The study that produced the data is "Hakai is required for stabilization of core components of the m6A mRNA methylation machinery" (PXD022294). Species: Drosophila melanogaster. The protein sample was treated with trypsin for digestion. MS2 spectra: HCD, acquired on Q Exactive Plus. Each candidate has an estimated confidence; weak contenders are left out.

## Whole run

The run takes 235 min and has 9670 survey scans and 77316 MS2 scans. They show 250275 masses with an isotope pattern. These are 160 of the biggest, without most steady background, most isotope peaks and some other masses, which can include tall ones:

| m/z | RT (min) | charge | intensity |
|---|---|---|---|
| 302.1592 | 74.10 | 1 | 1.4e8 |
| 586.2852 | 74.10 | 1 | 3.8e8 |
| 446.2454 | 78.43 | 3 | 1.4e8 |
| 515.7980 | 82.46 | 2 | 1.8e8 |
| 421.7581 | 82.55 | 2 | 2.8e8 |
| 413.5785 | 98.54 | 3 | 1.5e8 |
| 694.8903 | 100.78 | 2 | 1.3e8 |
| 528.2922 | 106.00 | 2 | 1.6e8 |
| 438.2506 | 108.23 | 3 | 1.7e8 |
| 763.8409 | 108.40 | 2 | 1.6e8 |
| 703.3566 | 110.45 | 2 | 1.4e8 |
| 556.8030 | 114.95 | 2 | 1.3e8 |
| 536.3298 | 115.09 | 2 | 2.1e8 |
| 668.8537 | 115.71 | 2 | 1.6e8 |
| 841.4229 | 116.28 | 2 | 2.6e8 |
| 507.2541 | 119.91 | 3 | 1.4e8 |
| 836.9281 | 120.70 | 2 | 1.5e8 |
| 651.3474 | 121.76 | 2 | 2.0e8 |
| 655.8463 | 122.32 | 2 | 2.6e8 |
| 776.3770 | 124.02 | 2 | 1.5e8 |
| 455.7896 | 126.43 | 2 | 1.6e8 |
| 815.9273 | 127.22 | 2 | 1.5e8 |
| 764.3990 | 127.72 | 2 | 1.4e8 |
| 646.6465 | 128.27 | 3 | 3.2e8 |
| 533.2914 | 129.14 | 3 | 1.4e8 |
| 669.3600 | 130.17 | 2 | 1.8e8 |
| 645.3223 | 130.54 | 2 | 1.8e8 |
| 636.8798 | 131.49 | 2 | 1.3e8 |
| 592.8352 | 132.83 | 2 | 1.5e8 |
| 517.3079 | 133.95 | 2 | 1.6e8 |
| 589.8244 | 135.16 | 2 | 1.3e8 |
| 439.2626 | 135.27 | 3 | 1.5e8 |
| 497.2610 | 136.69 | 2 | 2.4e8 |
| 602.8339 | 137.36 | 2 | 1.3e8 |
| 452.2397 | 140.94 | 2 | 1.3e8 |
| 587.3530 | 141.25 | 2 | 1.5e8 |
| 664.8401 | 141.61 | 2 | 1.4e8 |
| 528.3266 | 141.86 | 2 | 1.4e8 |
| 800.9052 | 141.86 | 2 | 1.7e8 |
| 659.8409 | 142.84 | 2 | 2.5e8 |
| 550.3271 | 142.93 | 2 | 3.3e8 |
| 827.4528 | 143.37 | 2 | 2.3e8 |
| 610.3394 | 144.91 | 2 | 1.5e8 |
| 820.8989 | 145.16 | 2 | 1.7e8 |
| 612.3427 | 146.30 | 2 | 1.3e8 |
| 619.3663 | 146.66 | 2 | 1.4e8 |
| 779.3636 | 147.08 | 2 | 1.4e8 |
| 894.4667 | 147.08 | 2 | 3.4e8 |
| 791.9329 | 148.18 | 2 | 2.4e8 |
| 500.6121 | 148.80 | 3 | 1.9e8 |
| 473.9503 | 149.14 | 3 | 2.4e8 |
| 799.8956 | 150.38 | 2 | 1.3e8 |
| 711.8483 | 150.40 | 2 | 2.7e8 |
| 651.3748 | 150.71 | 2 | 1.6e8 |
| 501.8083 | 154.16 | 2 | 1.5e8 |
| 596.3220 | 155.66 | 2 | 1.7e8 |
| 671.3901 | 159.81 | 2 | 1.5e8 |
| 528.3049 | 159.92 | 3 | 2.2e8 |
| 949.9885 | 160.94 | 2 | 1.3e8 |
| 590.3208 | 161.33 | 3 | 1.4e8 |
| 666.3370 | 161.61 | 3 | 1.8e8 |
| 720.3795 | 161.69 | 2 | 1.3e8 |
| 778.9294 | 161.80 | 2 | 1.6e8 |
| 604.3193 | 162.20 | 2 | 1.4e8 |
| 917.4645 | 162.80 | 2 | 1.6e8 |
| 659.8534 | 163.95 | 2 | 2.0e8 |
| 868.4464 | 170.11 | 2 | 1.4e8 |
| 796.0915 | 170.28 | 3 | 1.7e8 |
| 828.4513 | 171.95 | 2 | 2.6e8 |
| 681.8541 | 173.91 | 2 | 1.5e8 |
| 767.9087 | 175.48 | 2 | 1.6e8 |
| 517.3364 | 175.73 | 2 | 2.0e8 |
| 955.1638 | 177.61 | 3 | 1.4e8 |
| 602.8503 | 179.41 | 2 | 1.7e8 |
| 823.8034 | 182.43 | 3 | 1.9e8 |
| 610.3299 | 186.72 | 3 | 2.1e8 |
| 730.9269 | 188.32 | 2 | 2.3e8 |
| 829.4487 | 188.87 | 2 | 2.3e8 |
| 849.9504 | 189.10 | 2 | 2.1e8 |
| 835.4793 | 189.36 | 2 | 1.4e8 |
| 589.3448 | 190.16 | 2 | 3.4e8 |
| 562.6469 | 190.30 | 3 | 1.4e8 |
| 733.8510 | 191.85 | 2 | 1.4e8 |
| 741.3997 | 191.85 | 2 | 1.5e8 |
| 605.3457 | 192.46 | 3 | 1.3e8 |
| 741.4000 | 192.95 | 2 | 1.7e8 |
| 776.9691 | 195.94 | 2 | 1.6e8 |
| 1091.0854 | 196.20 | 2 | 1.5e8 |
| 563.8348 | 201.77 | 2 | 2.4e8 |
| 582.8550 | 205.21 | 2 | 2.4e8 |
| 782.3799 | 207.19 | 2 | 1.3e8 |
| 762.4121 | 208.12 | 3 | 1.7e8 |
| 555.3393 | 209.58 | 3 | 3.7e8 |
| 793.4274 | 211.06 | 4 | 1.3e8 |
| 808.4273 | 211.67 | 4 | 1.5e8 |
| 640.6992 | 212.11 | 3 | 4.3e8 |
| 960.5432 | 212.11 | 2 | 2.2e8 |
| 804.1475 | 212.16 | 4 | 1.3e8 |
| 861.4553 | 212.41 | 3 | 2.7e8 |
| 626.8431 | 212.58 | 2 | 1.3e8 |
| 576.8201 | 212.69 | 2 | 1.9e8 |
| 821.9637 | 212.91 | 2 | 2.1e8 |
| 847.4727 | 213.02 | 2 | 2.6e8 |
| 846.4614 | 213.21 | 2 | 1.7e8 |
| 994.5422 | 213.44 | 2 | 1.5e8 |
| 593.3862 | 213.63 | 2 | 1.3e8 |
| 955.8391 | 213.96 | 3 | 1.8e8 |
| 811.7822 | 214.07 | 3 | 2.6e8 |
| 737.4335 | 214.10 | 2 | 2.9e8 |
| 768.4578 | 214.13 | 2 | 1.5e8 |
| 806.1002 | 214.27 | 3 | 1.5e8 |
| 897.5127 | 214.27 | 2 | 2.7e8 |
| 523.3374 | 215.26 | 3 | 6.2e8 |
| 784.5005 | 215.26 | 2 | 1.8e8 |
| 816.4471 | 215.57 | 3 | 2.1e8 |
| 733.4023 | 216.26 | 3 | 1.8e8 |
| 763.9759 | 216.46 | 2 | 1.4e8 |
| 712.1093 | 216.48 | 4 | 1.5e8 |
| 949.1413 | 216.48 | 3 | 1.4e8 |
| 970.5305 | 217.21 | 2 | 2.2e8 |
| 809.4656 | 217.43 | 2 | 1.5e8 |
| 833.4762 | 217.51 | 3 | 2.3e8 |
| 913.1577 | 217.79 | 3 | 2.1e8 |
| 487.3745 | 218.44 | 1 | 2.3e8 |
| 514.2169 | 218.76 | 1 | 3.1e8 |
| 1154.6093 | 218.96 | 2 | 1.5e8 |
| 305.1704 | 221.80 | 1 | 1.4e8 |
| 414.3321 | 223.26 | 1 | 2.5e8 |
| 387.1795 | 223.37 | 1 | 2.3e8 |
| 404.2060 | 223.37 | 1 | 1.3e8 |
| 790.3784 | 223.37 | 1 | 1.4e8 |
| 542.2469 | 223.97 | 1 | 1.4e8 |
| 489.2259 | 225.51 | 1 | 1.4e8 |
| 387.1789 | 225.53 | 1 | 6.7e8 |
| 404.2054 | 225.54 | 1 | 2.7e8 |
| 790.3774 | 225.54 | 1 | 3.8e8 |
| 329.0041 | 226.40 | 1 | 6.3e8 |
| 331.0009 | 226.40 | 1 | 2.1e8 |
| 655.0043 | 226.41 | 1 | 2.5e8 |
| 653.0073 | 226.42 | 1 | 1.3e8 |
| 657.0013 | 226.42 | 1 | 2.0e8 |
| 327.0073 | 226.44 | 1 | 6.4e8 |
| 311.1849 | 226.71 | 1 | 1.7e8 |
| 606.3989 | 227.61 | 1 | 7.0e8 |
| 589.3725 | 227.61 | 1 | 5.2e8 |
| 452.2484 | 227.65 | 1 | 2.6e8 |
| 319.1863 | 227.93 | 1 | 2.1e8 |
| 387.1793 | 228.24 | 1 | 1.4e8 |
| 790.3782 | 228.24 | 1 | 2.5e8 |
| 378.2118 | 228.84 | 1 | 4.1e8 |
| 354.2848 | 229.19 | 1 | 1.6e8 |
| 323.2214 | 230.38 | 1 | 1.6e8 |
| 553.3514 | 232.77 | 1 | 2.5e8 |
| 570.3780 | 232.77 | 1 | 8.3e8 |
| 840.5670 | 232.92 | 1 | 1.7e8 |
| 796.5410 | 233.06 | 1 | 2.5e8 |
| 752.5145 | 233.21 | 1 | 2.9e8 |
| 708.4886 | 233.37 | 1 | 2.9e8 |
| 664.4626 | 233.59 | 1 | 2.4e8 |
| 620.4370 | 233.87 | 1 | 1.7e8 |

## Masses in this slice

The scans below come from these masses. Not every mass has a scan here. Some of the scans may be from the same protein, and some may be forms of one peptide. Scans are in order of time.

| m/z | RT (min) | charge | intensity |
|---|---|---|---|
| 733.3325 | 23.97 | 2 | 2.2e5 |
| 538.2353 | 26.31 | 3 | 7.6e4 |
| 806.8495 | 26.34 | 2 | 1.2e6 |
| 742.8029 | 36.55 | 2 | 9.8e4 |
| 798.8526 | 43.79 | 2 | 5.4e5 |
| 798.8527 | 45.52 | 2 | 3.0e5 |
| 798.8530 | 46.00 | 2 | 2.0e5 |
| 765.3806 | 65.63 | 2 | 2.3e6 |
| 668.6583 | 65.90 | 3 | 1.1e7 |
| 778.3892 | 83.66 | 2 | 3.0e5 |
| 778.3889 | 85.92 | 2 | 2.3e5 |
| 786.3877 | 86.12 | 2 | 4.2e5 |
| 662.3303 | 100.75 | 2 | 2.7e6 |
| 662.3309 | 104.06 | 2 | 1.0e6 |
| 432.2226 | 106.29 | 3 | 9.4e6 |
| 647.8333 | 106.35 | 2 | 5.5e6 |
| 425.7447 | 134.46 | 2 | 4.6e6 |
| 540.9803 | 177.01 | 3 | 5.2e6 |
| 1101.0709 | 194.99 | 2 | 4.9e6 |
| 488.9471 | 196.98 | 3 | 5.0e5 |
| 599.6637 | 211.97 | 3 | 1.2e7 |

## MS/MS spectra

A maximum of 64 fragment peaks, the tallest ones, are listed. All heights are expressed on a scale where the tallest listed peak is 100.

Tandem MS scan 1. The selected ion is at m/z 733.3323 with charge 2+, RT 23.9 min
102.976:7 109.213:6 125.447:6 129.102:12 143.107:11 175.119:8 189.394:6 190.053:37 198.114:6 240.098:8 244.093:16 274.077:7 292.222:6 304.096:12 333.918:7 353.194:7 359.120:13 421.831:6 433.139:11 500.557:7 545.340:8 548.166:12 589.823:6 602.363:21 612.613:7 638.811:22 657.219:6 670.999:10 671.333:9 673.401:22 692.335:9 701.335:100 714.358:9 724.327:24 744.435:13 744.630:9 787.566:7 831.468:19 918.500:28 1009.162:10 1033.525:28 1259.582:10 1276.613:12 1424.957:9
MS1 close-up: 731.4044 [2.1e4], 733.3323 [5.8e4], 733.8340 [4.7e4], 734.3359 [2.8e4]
Assignments: y6 = 545.340 | y7 = 602.363 | y8 = 673.401 | y9 = 744.435 | y10 = 831.468 | y11 = 918.500 | y12 = 1033.525 | y14 = 1276.613 | y14++ = 638.811 | b1 = 190.053 | b2 = 304.096 | b3 = 433.139 | b4 = 548.166 | y1-H2O = 129.102 | y14-NH3 = 1259.582 | b2-CH4SO = 240.098 | precursor-CH4SO++ = 701.335 | precursor-H2O++ = 724.327 | internal NE = 244.093 | internal NED = 359.120
First choice: [+42.0106]-M[+15.9949]NEDSSAAGGGGVKK (confident)

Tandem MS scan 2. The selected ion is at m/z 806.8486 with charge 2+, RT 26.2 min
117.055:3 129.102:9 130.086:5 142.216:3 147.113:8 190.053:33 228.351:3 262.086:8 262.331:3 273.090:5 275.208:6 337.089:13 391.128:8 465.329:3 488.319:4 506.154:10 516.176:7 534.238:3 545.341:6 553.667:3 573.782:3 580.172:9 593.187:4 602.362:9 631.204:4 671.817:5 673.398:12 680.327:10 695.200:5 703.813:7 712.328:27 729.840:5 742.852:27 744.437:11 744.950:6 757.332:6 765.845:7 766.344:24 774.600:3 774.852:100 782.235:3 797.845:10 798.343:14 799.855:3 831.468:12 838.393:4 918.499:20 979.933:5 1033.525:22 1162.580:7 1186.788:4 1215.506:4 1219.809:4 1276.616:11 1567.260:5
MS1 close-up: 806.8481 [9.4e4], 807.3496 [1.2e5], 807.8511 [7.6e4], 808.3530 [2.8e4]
Relative to scan 1, the neutral mass is about 147.03 Da heavier. Shared peaks include scan 1's y6, y7, y8, y9, y10, y11, y12 and y14. Shifted by that mass, divided by the ion's charge: that scan's b3 to 580.172 (b4 here), b4 to 695.200 (b5 here), y14++ to 712.328 (y15++ here).
Assignments: y1 = 147.113 | y2 = 275.208 | y5 = 488.319 | y6 = 545.341 | y7 = 602.362 | y8 = 673.398 | y9 = 744.437 | y10 = 831.468 | y11 = 918.499 | y12 = 1033.525 | y13 = 1162.580 | y14 = 1276.616 | y15++ = 712.328 | b1 = 190.053 | b2 = 337.089 | b4 = 580.172 | b5 = 695.200 | b6 = 782.235 | y1-H2O = 129.102 | y1-NH3 = 130.086 | y15-CH4SO++ = 680.327 | y15-NH3++ = 703.813 | b2-CH4SO = 273.090 | b4-CH4SO = 516.176 | b5-CH4SO = 631.204 | precursor-CH4SO++ = 774.852 | precursor-H2O++ = 797.845 | precursor-NH3++ = 798.343 | internal M[+15.9949]N = 262.086 | internal M[+15.9949]NE = 391.128 | internal M[+15.9949]NED = 506.154
First choice: [+42.0106]-M[+15.9949]M[+15.9949]NEDSSAAGGGGVKK (confident)

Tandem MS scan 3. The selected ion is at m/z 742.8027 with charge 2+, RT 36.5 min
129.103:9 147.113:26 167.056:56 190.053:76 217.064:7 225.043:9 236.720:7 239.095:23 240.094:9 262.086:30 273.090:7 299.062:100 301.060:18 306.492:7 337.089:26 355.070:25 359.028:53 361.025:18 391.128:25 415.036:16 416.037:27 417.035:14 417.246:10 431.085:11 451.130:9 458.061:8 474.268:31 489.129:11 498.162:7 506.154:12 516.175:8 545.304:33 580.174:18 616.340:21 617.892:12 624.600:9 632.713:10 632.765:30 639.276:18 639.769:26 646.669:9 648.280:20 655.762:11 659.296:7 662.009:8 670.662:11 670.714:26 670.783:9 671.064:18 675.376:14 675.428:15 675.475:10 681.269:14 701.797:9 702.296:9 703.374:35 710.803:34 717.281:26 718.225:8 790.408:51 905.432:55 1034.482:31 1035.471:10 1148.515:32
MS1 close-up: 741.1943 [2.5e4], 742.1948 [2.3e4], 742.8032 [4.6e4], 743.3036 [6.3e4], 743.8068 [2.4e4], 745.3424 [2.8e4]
Compared with scan 2, this peptide measures about 128.09 Da lighter. Recurring here: that scan's b1, b2, b4 and y1. Moved by the same mass: that scan's y6 to 417.246 (y5 here), y7 to 474.268 (y6 here), y8 to 545.304 (y7 here), y9 to 616.340 (y8 here), y10 to 703.374 (y9 here).
Assignments: y1 = 147.113 | y5 = 417.246 | y6 = 474.268 | y7 = 545.304 | y8 = 616.340 | y9 = 703.374 | y10 = 790.408 | y11 = 905.432 | y12 = 1034.482 | y13 = 1148.515 | y14++ = 648.280 | b1 = 190.053 | b2 = 337.089 | b3 = 451.130 | b4 = 580.174 | y1-H2O = 129.103 | y14-H2O++ = 639.276 | y14-NH3++ = 639.769 | b2-CH4SO = 273.090 | b4-CH4SO = 516.175 | precursor-CH4SO++ = 710.803 | internal M[+15.9949]NE = 391.128 | internal M[+15.9949]NED = 506.154
First choice: [+42.0106]-M[+15.9949]M[+15.9949]NEDSSAAGGGGVK (confident)

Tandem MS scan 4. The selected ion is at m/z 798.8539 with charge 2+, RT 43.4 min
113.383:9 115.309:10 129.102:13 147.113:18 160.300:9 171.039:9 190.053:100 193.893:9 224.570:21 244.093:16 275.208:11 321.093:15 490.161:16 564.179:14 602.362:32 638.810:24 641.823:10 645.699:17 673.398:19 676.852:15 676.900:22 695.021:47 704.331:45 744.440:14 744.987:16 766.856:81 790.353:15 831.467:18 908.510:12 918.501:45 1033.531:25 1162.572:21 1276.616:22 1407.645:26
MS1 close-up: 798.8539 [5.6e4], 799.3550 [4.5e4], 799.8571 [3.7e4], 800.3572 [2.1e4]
Against scan 2, the neutral mass is about 15.99 Da lighter. Recurring here: that scan's y7, y8, y9, y10, y11, y12, y13 and y14. Shifted by that mass, divided by the ion's charge: that scan's b2 to 321.093, b4 to 564.179, y15++ to 704.331.
Assignments: y1 = 147.113 | y2 = 275.208 | y7 = 602.362 | y8 = 673.398 | y9 = 744.440 | y10 = 831.467 | y11 = 918.501 | y12 = 1033.531 | y13 = 1162.572 | y14 = 1276.616 | y14++ = 638.810 | y15 = 1407.645 | y15++ = 704.331 | b1 = 190.053 | b2 = 321.093 | b4 = 564.179 | y1-H2O = 129.102 | precursor-CH4SO++ = 766.856 | internal NE = 244.093 | internal MNED = 490.161
First choice: [+42.0106]-M[+15.9949]MNEDSSAAGGGGVKK (confident)

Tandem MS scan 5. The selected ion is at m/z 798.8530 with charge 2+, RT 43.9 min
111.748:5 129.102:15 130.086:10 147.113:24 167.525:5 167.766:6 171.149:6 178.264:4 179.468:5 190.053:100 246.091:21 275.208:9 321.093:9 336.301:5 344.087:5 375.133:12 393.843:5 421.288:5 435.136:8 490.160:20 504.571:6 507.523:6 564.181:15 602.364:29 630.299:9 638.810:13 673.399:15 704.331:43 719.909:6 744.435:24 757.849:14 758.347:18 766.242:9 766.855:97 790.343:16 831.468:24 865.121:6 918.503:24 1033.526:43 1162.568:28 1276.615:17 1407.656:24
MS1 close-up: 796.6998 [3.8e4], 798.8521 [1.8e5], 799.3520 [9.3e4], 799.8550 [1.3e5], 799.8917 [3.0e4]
The same precursor as scan 4 and at about the same time. The peaks in common include that scan's y10, y11, y12, y13, y14, y14++, y15 and y15++.
Assignments: y1 = 147.113 | y2 = 275.208 | y7 = 602.364 | y8 = 673.399 | y9 = 744.435 | y10 = 831.468 | y11 = 918.503 | y12 = 1033.526 | y13 = 1162.568 | y14 = 1276.615 | y14++ = 638.810 | y15 = 1407.656 | y15++ = 704.331 | b1 = 190.053 | b2 = 321.093 | b3 = 435.136 | b4 = 564.181 | b6 = 766.242 | y1-H2O = 129.102 | y1-NH3 = 130.086 | y14-NH3++ = 630.299 | precursor-CH4SO++ = 766.855 | precursor-NH3++ = 790.343 | internal MN = 246.091 | internal MNE = 375.133 | internal MNED = 490.160
First choice: [+42.0106]-M[+15.9949]MNEDSSAAGGGGVKK (confident)

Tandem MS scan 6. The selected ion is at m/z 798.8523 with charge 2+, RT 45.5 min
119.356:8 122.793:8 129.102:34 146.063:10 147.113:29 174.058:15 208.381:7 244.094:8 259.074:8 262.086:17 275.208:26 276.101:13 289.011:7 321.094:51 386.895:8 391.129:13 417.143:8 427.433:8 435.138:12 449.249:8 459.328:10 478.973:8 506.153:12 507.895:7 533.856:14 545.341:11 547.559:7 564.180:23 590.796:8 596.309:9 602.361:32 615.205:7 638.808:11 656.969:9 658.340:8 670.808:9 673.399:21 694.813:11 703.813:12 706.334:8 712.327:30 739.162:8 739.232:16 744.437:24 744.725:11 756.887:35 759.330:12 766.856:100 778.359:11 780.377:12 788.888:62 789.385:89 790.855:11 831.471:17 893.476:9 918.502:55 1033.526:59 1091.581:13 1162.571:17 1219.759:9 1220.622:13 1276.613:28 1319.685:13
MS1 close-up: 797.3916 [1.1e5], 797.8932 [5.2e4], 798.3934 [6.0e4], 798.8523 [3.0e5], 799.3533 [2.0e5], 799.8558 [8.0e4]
Same precursor as scan 5, but 2 min later. A modification may sit on another residue here, which would move the fragments between the two sites. Recurring here: scan 5's y8, y9, y10, y11, y12, y13, y14 and y14++.
Assignments: y1 = 147.113 | y2 = 275.208 | y6 = 545.341 | y7 = 602.361 | y8 = 673.399 | y9 = 744.437 | y10 = 831.471 | y11 = 918.502 | y12 = 1033.526 | y13 = 1162.571 | y14 = 1276.613 | y14++ = 638.808 | y15++ = 712.327 | b1 = 174.058 | b2 = 321.094 | b3 = 435.138 | b4 = 564.180 | y1-H2O = 129.102 | y15-NH3++ = 703.813 | b5-CH4SO = 615.205 | a1 = 146.063 | precursor-CH4SO++ = 766.856 | internal NE = 244.094 | internal M[+15.9949]N = 262.086 | internal M[+15.9949]NE = 391.129 | internal M[+15.9949]NED = 506.153
First choice: [+42.0106]-MM[+15.9949]NEDSSAAGGGGVKK (confident)

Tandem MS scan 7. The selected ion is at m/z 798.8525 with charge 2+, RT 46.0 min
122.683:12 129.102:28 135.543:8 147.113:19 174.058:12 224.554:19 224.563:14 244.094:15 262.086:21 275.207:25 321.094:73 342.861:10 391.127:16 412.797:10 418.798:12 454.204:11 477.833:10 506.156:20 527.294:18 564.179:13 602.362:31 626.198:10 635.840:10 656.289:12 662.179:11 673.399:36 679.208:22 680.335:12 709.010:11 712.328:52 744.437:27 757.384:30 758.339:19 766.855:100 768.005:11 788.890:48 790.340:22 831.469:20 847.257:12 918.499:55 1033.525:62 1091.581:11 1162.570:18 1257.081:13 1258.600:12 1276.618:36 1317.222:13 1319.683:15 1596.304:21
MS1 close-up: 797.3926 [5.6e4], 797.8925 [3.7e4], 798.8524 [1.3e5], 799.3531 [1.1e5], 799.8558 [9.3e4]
Same precursor as scan 6 and at about the same time. Shared peaks include scan 6's y8, y9, y10, y11, y12, y13, y14 and y15++.
Assignments: y1 = 147.113 | y2 = 275.207 | y7 = 602.362 | y8 = 673.399 | y9 = 744.437 | y10 = 831.469 | y11 = 918.499 | y12 = 1033.525 | y13 = 1162.570 | y14 = 1276.618 | y15++ = 712.328 | b1 = 174.058 | b2 = 321.094 | b4 = 564.179 | b5 = 679.208 | y1-H2O = 129.102 | y14-H2O = 1258.600 | b5-NH3 = 662.179 | precursor-CH4SO++ = 766.855 | precursor-NH3++ = 790.340 | internal NE = 244.094 | internal M[+15.9949]N = 262.086 | internal M[+15.9949]NE = 391.127 | internal M[+15.9949]NED = 506.156
First choice: [+42.0106]-MM[+15.9949]NEDSSAAGGGGVKK (confident)

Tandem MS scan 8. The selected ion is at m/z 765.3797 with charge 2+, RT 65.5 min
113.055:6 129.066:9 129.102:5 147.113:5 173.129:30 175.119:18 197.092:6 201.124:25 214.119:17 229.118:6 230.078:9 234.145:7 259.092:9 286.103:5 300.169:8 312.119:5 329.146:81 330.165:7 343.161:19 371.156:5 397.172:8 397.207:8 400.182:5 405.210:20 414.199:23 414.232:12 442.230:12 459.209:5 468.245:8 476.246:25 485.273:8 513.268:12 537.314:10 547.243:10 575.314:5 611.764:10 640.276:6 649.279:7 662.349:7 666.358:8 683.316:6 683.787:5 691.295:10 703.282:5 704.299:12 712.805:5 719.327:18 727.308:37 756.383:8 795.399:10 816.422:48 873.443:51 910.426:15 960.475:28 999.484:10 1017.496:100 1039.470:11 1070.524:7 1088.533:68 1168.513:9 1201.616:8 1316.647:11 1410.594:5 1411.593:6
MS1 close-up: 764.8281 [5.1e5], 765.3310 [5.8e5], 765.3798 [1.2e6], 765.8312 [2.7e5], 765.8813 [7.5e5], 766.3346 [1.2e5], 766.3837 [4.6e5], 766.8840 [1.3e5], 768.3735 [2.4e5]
Assignments: y1 = 147.113 | y2 = 234.145 | y4 = 405.210 | y5 = 476.246 | y6 = 575.314 | y7 = 662.349 | y9 = 816.422 | y10 = 873.443 | y11 = 960.475 | y12 = 1017.496 | y13 = 1088.533 | y14 = 1201.616 | y15 = 1316.647 | b2 = 214.119 | b3 = 329.146 | b4 = 442.230 | b5 = 513.268 | y1-H2O = 129.102 | y12-H2O = 999.484 | y13-H2O = 1070.524 | b2-NH3 = 197.092 | b3-NH3 = 312.119 | a4 = 414.232 | a5 = 485.273 | precursor-H2O++ = 756.383 | internal AG = 129.066 | internal DL-CO = 201.124 | internal DL = 229.118 | internal ND = 230.078 | internal NDL = 343.161 | internal NDLA = 414.199
First choice: VNDLAGSGPGSVAGNSK (confident)

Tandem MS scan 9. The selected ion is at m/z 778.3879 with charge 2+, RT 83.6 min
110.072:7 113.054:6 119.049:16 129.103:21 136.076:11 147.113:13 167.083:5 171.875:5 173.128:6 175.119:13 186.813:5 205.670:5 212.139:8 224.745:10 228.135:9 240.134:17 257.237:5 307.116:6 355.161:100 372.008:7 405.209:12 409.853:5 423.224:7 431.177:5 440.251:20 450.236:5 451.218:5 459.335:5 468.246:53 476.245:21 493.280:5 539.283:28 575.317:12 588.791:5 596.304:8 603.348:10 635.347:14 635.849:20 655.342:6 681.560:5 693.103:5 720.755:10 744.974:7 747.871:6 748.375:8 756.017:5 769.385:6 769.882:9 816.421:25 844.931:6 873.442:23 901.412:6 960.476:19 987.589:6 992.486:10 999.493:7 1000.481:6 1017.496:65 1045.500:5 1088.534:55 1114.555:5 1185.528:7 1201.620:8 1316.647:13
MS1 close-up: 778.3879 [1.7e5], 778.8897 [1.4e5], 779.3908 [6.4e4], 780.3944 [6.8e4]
Against scan 8, this peptide measures about 26.02 Da heavier. The peaks in common include scan 8's y6, y9, y10, y11, y12, y13, y14 and y15. Shifted by that mass: that scan's b2 to 240.134, b3 to 355.161, b4 to 468.246, b5 to 539.283.
Assignments: y1 = 147.113 | y4 = 405.209 | y5 = 476.245 | y6 = 575.317 | y9 = 816.421 | y10 = 873.442 | y11 = 960.476 | y12 = 1017.496 | y13 = 1088.534 | y14 = 1201.620 | y15 = 1316.647 | b2 = 240.134 | b3 = 355.161 | b4 = 468.246 | b5 = 539.283 | b6 = 596.304 | y1-H2O = 129.103 | y12-H2O = 999.493 | b4-H2O = 450.236 | b4-NH3 = 451.218 | a2 = 212.139 | a4 = 440.251 | precursor-H2O++ = 769.385 | precursor-NH3++ = 769.882 | internal VAG = 228.135
First choice: [+26.0157]-VNDLAGSGPGSVAGNSK (likely)

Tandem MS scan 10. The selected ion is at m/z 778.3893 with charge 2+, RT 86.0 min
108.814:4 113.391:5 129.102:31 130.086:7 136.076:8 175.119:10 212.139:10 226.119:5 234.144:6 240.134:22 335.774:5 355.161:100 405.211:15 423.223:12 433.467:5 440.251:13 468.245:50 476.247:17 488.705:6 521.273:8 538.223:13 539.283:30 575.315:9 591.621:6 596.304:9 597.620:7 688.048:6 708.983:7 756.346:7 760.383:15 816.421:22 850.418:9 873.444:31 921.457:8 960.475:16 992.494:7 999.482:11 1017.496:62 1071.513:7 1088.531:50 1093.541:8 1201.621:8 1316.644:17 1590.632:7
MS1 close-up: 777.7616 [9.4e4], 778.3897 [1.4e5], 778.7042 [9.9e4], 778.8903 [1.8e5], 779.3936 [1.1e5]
Relative to scan 8, the neutral mass is about 26.02 Da heavier. The peaks in common include that scan's y6, y9, y10, y11, y12, y13, y14 and y15. Moved by the same mass: that scan's b2 to 240.134, b3 to 355.161, b4 to 468.245, b5 to 539.283.
Assignments: y2 = 234.144 | y4 = 405.211 | y5 = 476.247 | y6 = 575.315 | y9 = 816.421 | y10 = 873.444 | y11 = 960.475 | y12 = 1017.496 | y13 = 1088.531 | y14 = 1201.621 | y15 = 1316.644 | b2 = 240.134 | b3 = 355.161 | b4 = 468.245 | b5 = 539.283 | b6 = 596.304 | y1-H2O = 129.102 | y1-NH3 = 130.086 | y12-H2O = 999.482 | y13-NH3 = 1071.513 | b5-H2O = 521.273 | a2 = 212.139 | a4 = 440.251
First choice: [+26.0157]-VNDLAGSGPGSVAGNSK (likely)

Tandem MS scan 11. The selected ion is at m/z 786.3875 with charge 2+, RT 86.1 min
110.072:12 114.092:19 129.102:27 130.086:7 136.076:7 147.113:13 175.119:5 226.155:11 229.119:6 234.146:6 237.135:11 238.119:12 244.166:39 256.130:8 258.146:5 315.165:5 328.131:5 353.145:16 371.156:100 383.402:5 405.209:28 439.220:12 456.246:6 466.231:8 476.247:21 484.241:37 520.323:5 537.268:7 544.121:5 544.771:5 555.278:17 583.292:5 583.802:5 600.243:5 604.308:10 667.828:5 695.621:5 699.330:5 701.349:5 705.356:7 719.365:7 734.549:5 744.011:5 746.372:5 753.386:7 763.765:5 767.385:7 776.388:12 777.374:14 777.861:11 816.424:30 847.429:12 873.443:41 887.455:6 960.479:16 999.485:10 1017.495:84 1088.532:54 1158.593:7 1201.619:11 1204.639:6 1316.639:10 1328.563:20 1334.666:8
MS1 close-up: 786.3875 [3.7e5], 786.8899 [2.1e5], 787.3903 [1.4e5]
Against scan 8, the neutral mass is about 42.02 Da heavier. The peaks in common include that scan's y5, y9, y10, y11, y12, y13, y14 and y15. Moved by the same mass: that scan's b2 to 256.130, b3 to 371.156, b4 to 484.241, b5 to 555.278.
Assignments: y1 = 147.113 | y2 = 234.146 | y4 = 405.209 | y5 = 476.247 | y8 = 719.365 | y9 = 816.424 | y10 = 873.443 | y11 = 960.479 | y12 = 1017.495 | y13 = 1088.532 | y13++ = 544.771 | y14 = 1201.619 | y15 = 1316.639 | b2 = 256.130 | b3 = 371.156 | b4 = 484.241 | b5 = 555.278 | b7 = 699.330 | y1-H2O = 129.102 | y1-NH3 = 130.086 | y8-H2O = 701.349 | y12-H2O = 999.485 | b2-H2O = 238.119 | b3-H2O = 353.145 | b4-H2O = 466.231 | b5-H2O = 537.268 | a1 = 114.092 | a4 = 456.246 | precursor-H2O++ = 777.374 | internal DL = 229.119 | internal SVA = 258.146 | internal GSVA = 315.165
First choice: [+42.0106]-VNDLAGSGPGSVAGNSK (likely)

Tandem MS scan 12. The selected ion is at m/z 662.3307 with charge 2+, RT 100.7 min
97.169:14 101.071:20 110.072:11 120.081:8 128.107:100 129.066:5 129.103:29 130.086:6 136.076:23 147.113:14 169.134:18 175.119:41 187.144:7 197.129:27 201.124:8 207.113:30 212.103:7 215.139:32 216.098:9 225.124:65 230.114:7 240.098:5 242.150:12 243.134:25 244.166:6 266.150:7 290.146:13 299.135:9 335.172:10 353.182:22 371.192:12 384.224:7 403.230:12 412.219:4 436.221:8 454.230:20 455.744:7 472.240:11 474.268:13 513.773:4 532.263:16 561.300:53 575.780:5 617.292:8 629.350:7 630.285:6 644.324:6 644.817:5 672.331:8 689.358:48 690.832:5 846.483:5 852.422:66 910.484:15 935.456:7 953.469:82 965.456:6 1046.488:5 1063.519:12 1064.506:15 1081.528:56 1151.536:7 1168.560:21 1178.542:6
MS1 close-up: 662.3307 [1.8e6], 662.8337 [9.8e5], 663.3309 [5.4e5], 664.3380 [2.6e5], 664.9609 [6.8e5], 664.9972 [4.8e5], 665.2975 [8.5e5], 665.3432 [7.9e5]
Assignments: y1 = 175.119 | y2 = 290.146 | y3 = 403.230 | y4 = 474.268 | y5 = 561.300 | y6 = 689.358 | y7 = 852.422 | y8 = 953.469 | y9 = 1081.528 | y10 = 1168.560 | b2 = 243.134 | b3 = 371.192 | b4 = 472.240 | y6-NH3 = 672.331 | y8-H2O = 935.456 | y9-H2O = 1063.519 | y9-NH3 = 1064.506 | y9-H2O++ = 532.263 | y10-NH3 = 1151.536 | y10-H2O++ = 575.780 | b2-H2O = 225.124 | b3-H2O = 353.182 | b4-H2O = 454.230 | b5-H2O = 617.292 | a1 = 128.107 | a2 = 215.139 | internal QT-H2O = 212.103 | internal SQ = 216.098 | internal QT = 230.114 | immonium Q = 101.071 | immonium Y = 136.076
First choice: [+42.0106]-LSQTYQSALDR (probable)

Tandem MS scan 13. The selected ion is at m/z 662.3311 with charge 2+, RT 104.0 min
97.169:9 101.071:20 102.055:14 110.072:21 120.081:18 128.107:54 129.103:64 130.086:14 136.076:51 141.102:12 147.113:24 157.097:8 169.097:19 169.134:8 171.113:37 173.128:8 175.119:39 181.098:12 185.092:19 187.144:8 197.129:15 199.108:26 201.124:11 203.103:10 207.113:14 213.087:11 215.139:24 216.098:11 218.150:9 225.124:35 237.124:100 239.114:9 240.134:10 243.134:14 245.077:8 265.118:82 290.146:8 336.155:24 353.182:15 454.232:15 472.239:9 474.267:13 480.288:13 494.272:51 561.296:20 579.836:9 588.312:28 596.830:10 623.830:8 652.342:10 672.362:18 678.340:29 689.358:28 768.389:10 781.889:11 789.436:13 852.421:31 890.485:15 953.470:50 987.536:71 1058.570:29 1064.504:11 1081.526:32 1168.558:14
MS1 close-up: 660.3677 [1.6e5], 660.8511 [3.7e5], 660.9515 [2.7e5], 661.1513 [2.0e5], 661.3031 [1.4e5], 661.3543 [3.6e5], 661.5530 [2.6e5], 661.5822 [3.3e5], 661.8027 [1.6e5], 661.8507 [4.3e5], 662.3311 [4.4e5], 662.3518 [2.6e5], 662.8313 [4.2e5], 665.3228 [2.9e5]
The same precursor as scan 12, but 3 min later. The peaks in common include that scan's y2, y4, y5, y6, y7, y8, y9 and y10.
Assignments: y1 = 175.119 | y2 = 290.146 | y4 = 474.267 | y5 = 561.296 | y6 = 689.358 | y7 = 852.421 | y8 = 953.470 | y9 = 1081.526 | y10 = 1168.558 | b2 = 243.134 | b4 = 472.239 | y9-NH3 = 1064.504 | b2-H2O = 225.124 | b3-H2O = 353.182 | b4-H2O = 454.232 | a1 = 128.107 | a2 = 215.139 | immonium Q = 101.071 | immonium Y = 136.076
First choice: [+42.0106]-LSQTYQSALDR (probable)

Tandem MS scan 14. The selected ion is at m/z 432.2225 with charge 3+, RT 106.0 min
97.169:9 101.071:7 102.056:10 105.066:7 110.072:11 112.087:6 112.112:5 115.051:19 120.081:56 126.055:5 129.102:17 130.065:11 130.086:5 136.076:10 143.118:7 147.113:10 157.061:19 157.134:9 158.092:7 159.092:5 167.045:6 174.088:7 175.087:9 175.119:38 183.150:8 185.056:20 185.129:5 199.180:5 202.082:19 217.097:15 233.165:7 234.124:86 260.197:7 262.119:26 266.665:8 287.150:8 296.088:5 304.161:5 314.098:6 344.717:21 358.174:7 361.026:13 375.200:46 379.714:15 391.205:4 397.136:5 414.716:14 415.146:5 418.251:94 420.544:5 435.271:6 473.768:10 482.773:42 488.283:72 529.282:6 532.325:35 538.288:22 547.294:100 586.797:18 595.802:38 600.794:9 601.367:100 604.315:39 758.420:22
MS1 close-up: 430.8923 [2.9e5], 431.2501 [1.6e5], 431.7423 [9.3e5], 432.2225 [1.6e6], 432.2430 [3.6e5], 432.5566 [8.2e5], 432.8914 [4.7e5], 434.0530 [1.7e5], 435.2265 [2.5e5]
Assignments: y1 = 175.119 | y3 = 435.271 | y4 = 532.325 | y4++ = 266.665 | y5++ = 344.717 | y6++ = 418.251 | y7++ = 482.773 | y8++ = 547.294 | y9++ = 604.315 | b2 = 202.082 | y1-NH3 = 158.092 | y7-H2O++ = 473.768 | y8-H2O++ = 538.288 | y9-NH3++ = 595.802 | b2-NH3 = 185.056 | b3-NH3 = 314.098 | a2 = 174.088 | immonium E = 102.056 | immonium R-NH3 = 112.087 | immonium F = 120.081
First choice: SNEEFRPFIR (confident)

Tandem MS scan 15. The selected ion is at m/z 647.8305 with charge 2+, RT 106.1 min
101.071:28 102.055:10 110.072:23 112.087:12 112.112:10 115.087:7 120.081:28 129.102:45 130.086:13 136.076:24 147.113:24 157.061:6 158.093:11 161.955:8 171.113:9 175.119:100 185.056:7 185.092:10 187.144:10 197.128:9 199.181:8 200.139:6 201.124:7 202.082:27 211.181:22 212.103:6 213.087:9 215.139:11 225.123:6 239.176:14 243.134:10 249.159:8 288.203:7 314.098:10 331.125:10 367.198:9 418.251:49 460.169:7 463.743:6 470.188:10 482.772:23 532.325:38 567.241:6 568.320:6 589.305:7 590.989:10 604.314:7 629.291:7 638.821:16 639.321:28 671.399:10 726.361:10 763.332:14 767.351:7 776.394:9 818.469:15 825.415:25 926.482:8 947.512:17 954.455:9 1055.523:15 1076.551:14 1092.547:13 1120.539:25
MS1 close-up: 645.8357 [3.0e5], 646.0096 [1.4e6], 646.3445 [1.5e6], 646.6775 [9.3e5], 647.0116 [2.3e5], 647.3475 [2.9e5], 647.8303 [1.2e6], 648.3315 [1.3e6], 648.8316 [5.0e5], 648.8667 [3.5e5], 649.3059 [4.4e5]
Same neutral mass as scan 14, in a different charge state and at about the same time. Recurring here: scan 14's b2, y1, y4, y6++, y7++ and y9++.
Assignments: y1 = 175.119 | y2 = 288.203 | y4 = 532.325 | y6++ = 418.251 | y7++ = 482.772 | y9++ = 604.314 | b2 = 202.082 | b3 = 331.125 | b4 = 460.169 | b6 = 763.332 | b9 = 1120.539 | y1-NH3 = 158.093 | y5-NH3 = 671.399 | y6-NH3 = 818.469 | y7-NH3 = 947.512 | y8-NH3 = 1076.551 | b2-NH3 = 185.056 | b3-NH3 = 314.098 | a9 = 1092.547 | precursor-H2O++ = 638.821 | precursor-NH3++ = 639.321 | immonium E = 102.055 | immonium R-NH3 = 112.087 | immonium F = 120.081
First choice: SNEEFRPFIR (confident)

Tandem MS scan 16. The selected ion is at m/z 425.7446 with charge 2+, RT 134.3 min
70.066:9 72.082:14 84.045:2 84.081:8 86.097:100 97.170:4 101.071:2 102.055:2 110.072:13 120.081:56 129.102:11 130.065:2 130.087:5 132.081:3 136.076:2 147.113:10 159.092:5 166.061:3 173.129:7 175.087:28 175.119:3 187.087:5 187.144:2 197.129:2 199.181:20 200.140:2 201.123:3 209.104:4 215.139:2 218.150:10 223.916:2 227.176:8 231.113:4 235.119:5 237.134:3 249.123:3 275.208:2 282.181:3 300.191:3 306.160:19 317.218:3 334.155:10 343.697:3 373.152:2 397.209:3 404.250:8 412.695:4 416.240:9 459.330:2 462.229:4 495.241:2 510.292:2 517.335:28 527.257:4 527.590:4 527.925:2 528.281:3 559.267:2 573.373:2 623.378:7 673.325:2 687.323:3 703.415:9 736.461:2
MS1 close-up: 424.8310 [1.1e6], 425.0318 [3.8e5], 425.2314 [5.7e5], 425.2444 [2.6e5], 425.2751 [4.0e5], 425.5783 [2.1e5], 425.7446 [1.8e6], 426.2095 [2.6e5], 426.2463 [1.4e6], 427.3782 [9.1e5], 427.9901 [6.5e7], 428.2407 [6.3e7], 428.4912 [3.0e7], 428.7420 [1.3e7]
Assignments: y1 = 147.113 | y2 = 218.150 | y3 = 317.218 | y4 = 404.250 | y5 = 517.335 | y6 = 703.415 | b2 = 334.155 | y1-H2O = 129.102 | y1-NH3 = 130.087 | y2-H2O = 200.140 | y2-NH3 = 201.123 | y3-NH3 = 300.191 | y6-NH3++ = 343.697 | a2 = 306.160 | immonium V = 72.082 | immonium K-NH3 = 84.081 | immonium L/I = 86.097 | immonium F = 120.081 | immonium W = 159.092
First choice: FWLSVAK (confident)

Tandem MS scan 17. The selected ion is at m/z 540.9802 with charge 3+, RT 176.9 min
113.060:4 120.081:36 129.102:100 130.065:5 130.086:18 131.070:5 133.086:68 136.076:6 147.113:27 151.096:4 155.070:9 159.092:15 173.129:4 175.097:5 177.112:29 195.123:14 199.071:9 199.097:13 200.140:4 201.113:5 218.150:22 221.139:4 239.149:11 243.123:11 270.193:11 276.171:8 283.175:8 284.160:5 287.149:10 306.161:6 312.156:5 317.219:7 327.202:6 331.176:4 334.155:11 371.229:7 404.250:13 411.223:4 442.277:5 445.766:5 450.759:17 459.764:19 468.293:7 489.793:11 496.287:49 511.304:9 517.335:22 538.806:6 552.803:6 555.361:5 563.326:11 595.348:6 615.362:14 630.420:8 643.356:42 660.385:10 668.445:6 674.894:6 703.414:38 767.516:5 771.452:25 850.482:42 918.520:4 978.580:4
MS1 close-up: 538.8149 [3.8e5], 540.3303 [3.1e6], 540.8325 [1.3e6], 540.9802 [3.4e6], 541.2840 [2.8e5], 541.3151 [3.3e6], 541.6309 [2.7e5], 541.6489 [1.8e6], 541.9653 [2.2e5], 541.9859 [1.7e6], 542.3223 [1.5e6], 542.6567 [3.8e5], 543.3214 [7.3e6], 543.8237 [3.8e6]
Compared with scan 16, the neutral mass is about 770.44 Da heavier. Shared peaks include scan 16's y1, y2, y3, y4, y5 and y6.
Assignments: y1 = 147.113 | y2 = 218.150 | y3 = 317.219 | y4 = 404.250 | y5 = 517.335 | y6 = 703.414 | y7 = 850.482 | y8 = 978.580 | y8++ = 489.793 | y9++ = 563.326 | b2 = 270.193 | b4 = 496.287 | b5 = 643.356 | b6 = 771.452 | b7 = 918.520 | b7++ = 459.764 | b8++ = 552.803 | y1-H2O = 129.102 | y1-NH3 = 130.086 | y2-H2O = 200.140 | b7-H2O++ = 450.759 | a4 = 468.293 | a5 = 615.362 | internal FK = 276.171 | internal FW-CO = 306.161 | internal FW = 334.155 | internal LSVA = 371.229 | immonium F = 120.081 | immonium W = 159.092
First choice: RLPEFKFWLSVAK (confident)

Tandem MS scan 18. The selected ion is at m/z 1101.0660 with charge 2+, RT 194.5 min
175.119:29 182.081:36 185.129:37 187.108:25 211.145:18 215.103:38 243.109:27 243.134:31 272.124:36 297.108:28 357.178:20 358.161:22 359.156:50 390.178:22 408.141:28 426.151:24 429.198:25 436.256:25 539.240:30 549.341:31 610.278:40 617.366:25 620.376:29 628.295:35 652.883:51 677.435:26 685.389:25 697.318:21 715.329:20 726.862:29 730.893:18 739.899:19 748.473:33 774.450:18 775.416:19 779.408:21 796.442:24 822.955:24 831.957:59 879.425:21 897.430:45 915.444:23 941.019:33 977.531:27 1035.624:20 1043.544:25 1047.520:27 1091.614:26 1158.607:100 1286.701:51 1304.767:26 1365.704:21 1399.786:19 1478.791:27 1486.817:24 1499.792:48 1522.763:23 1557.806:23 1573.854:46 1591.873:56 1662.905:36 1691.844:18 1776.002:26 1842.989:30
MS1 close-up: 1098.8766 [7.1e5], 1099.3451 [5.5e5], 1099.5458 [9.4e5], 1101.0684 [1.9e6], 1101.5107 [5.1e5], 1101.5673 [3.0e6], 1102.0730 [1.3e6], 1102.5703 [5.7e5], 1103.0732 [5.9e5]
Assignments: y1 = 182.081 | y2 = 297.108 | y3 = 426.151 | y4 = 539.240 | y5 = 610.278 | y10 = 1158.607 | y11 = 1286.701 | y12 = 1399.786 | y13 = 1486.817 | y14 = 1573.854 | y15++ = 822.955 | y17 = 1842.989 | b2 = 215.103 | b3 = 272.124 | b4 = 359.156 | b7 = 628.295 | b8 = 715.329 | b10 = 915.444 | b11 = 1043.544 | b14 = 1365.704 | b15 = 1478.791 | b15++ = 739.899 | b16 = 1591.873 | b16++ = 796.442 | b17 = 1662.905 | b17++ = 831.957 | b18 = 1776.002 | y3-H2O = 408.141 | b8-H2O = 697.318 | b10-H2O = 897.430 | b15-H2O++ = 730.893 | a2 = 187.108 | internal IA = 185.129 | internal IE = 243.134 | internal SPTA = 357.178 | internal IED = 358.161 | internal AIED = 429.198 | internal PPQI = 436.256 | internal PPQII = 549.341 | internal PPQIIA = 620.376
First choice: DVGSPTASSIKPPQIIAIEDY (confident)

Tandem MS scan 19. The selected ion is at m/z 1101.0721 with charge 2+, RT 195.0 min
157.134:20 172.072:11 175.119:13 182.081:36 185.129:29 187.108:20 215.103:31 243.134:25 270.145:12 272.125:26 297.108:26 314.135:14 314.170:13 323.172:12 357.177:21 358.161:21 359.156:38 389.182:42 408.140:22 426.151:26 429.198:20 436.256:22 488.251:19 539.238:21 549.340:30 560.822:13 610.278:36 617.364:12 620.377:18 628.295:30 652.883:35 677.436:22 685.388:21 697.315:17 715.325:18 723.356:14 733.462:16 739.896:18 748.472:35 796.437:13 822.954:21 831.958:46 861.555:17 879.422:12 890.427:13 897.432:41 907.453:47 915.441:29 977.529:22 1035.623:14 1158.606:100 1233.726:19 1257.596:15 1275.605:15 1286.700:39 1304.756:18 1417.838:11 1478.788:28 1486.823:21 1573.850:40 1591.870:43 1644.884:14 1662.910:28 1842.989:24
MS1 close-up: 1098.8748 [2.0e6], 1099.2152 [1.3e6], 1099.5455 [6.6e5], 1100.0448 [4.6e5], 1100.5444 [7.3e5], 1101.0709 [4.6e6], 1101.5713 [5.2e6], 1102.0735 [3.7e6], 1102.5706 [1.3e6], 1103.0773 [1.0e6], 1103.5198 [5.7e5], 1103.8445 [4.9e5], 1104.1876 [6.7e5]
Same precursor as scan 18 and at about the same time. Recurring here: that scan's y4, y5, y10, y11, y13, y14, y15++ and y17.
Assignments: y1 = 182.081 | y2 = 297.108 | y3 = 426.151 | y4 = 539.238 | y5 = 610.278 | y6 = 723.356 | y10 = 1158.606 | y11 = 1286.700 | y13 = 1486.823 | y14 = 1573.850 | y15 = 1644.884 | y15++ = 822.954 | y17 = 1842.989 | b2 = 215.103 | b3 = 272.125 | b4 = 359.156 | b7 = 628.295 | b8 = 715.325 | b10 = 915.441 | b15 = 1478.788 | b15++ = 739.896 | b16 = 1591.870 | b16++ = 796.437 | b17 = 1662.910 | b17++ = 831.958 | y3-H2O = 408.140 | b8-H2O = 697.315 | b10-H2O = 897.432 | a2 = 187.108 | internal IA-CO = 157.134 | internal IA = 185.129 | internal IE = 243.134 | internal PTA = 270.145 | internal AIE = 314.170 | internal PPQ = 323.172 | internal SPTA = 357.177 | internal IED = 358.161 | internal AIED = 429.198 | internal PPQI = 436.256 | internal PPQII = 549.340 | internal PPQIIA = 620.377
First choice: DVGSPTASSIKPPQIIAIEDY (confident)

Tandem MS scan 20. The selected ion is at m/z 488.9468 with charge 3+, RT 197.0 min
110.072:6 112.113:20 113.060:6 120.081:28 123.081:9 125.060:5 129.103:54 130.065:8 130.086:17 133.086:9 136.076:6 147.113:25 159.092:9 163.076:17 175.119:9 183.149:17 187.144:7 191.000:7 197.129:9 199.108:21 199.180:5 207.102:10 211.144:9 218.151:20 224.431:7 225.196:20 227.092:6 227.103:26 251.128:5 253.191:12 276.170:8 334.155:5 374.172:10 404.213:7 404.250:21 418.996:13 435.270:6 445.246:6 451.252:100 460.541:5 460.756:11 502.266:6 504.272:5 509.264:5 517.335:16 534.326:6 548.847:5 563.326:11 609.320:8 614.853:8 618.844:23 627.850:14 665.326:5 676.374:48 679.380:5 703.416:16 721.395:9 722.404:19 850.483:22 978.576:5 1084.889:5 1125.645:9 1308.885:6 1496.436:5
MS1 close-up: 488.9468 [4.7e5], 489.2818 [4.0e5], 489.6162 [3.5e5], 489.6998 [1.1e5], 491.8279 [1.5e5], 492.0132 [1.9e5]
Compared with scan 17, the neutral mass is about 156.10 Da lighter. Recurring here: scan 17's y1, y2, y4, y5, y6, y7, y8 and y9++.
Assignments: y1 = 147.113 | y2 = 218.151 | y4 = 404.250 | y5 = 517.335 | y6 = 703.416 | y7 = 850.483 | y8 = 978.576 | y9 = 1125.645 | y9++ = 563.326 | y10++ = 627.850 | y11++ = 676.374 | y11+++ = 451.252 | b2 = 211.144 | y1-H2O = 129.103 | y1-NH3 = 130.086 | y10-H2O++ = 618.844 | a2 = 183.149 | internal PEF = 374.172 | internal PEFK = 502.266 | internal FKFW = 609.320 | immonium F = 120.081 | immonium W = 159.092
First choice: LPEFKFWLSVAK (confident)

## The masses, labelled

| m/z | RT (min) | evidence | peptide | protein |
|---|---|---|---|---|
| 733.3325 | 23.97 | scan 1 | [+42.0106]-M[+15.9949]NEDSSAAGGGGVKK | Rer1 |
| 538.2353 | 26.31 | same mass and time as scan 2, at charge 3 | [+42.0106]-M[+15.9949]M[+15.9949]NEDSSAAGGGGVKK | Rer1 |
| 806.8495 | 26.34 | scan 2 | [+42.0106]-M[+15.9949]M[+15.9949]NEDSSAAGGGGVKK | Rer1 |
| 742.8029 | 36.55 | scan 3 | [+42.0106]-M[+15.9949]M[+15.9949]NEDSSAAGGGGVK | Rer1 |
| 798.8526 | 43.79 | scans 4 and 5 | [+42.0106]-M[+15.9949]MNEDSSAAGGGGVKK | Rer1 |
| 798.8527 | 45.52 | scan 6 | [+42.0106]-MM[+15.9949]NEDSSAAGGGGVKK | Rer1 |
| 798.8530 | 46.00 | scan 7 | [+42.0106]-MM[+15.9949]NEDSSAAGGGGVKK | Rer1 |
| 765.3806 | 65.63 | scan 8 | VNDLAGSGPGSVAGNSK | Rer1 |
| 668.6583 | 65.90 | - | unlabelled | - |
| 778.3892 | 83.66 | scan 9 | [+26.0157]-VNDLAGSGPGSVAGNSK (uncertain) | Rer1, if the peptide is right |
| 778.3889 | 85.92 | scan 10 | [+26.0157]-VNDLAGSGPGSVAGNSK (uncertain) | Rer1, if the peptide is right |
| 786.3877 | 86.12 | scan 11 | [+42.0106]-VNDLAGSGPGSVAGNSK (uncertain) | Rer1, if the peptide is right |
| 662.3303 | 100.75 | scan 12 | [+42.0106]-LSQTYQSALDR | Rer1 |
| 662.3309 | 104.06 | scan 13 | [+42.0106]-LSQTYQSALDR | Rer1 |
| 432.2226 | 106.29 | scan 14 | SNEEFRPFIR | Rer1 |
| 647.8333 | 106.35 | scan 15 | SNEEFRPFIR | Rer1 |
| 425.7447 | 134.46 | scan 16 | FWLSVAK | Rer1 |
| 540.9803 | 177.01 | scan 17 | RLPEFKFWLSVAK | Rer1 |
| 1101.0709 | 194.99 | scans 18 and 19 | DVGSPTASSIKPPQIIAIEDY | Rer1 |
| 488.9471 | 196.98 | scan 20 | LPEFKFWLSVAK | Rer1 |
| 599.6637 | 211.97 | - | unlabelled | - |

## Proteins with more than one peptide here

- Scans 1, 2, 3, 4, 5, 6, 7, 8, 12, 13, 14, 15, 16, 17, 18, 19 and 20: 10 peptides of Uncharacterized protein, isoform C (Rer1, A0A140SRF8). These scans cover residues 1-16, 21-31, 105-127, 187-203 and 245-265 of its 265 residues. Scans 9, 10 and 11 may belong here too.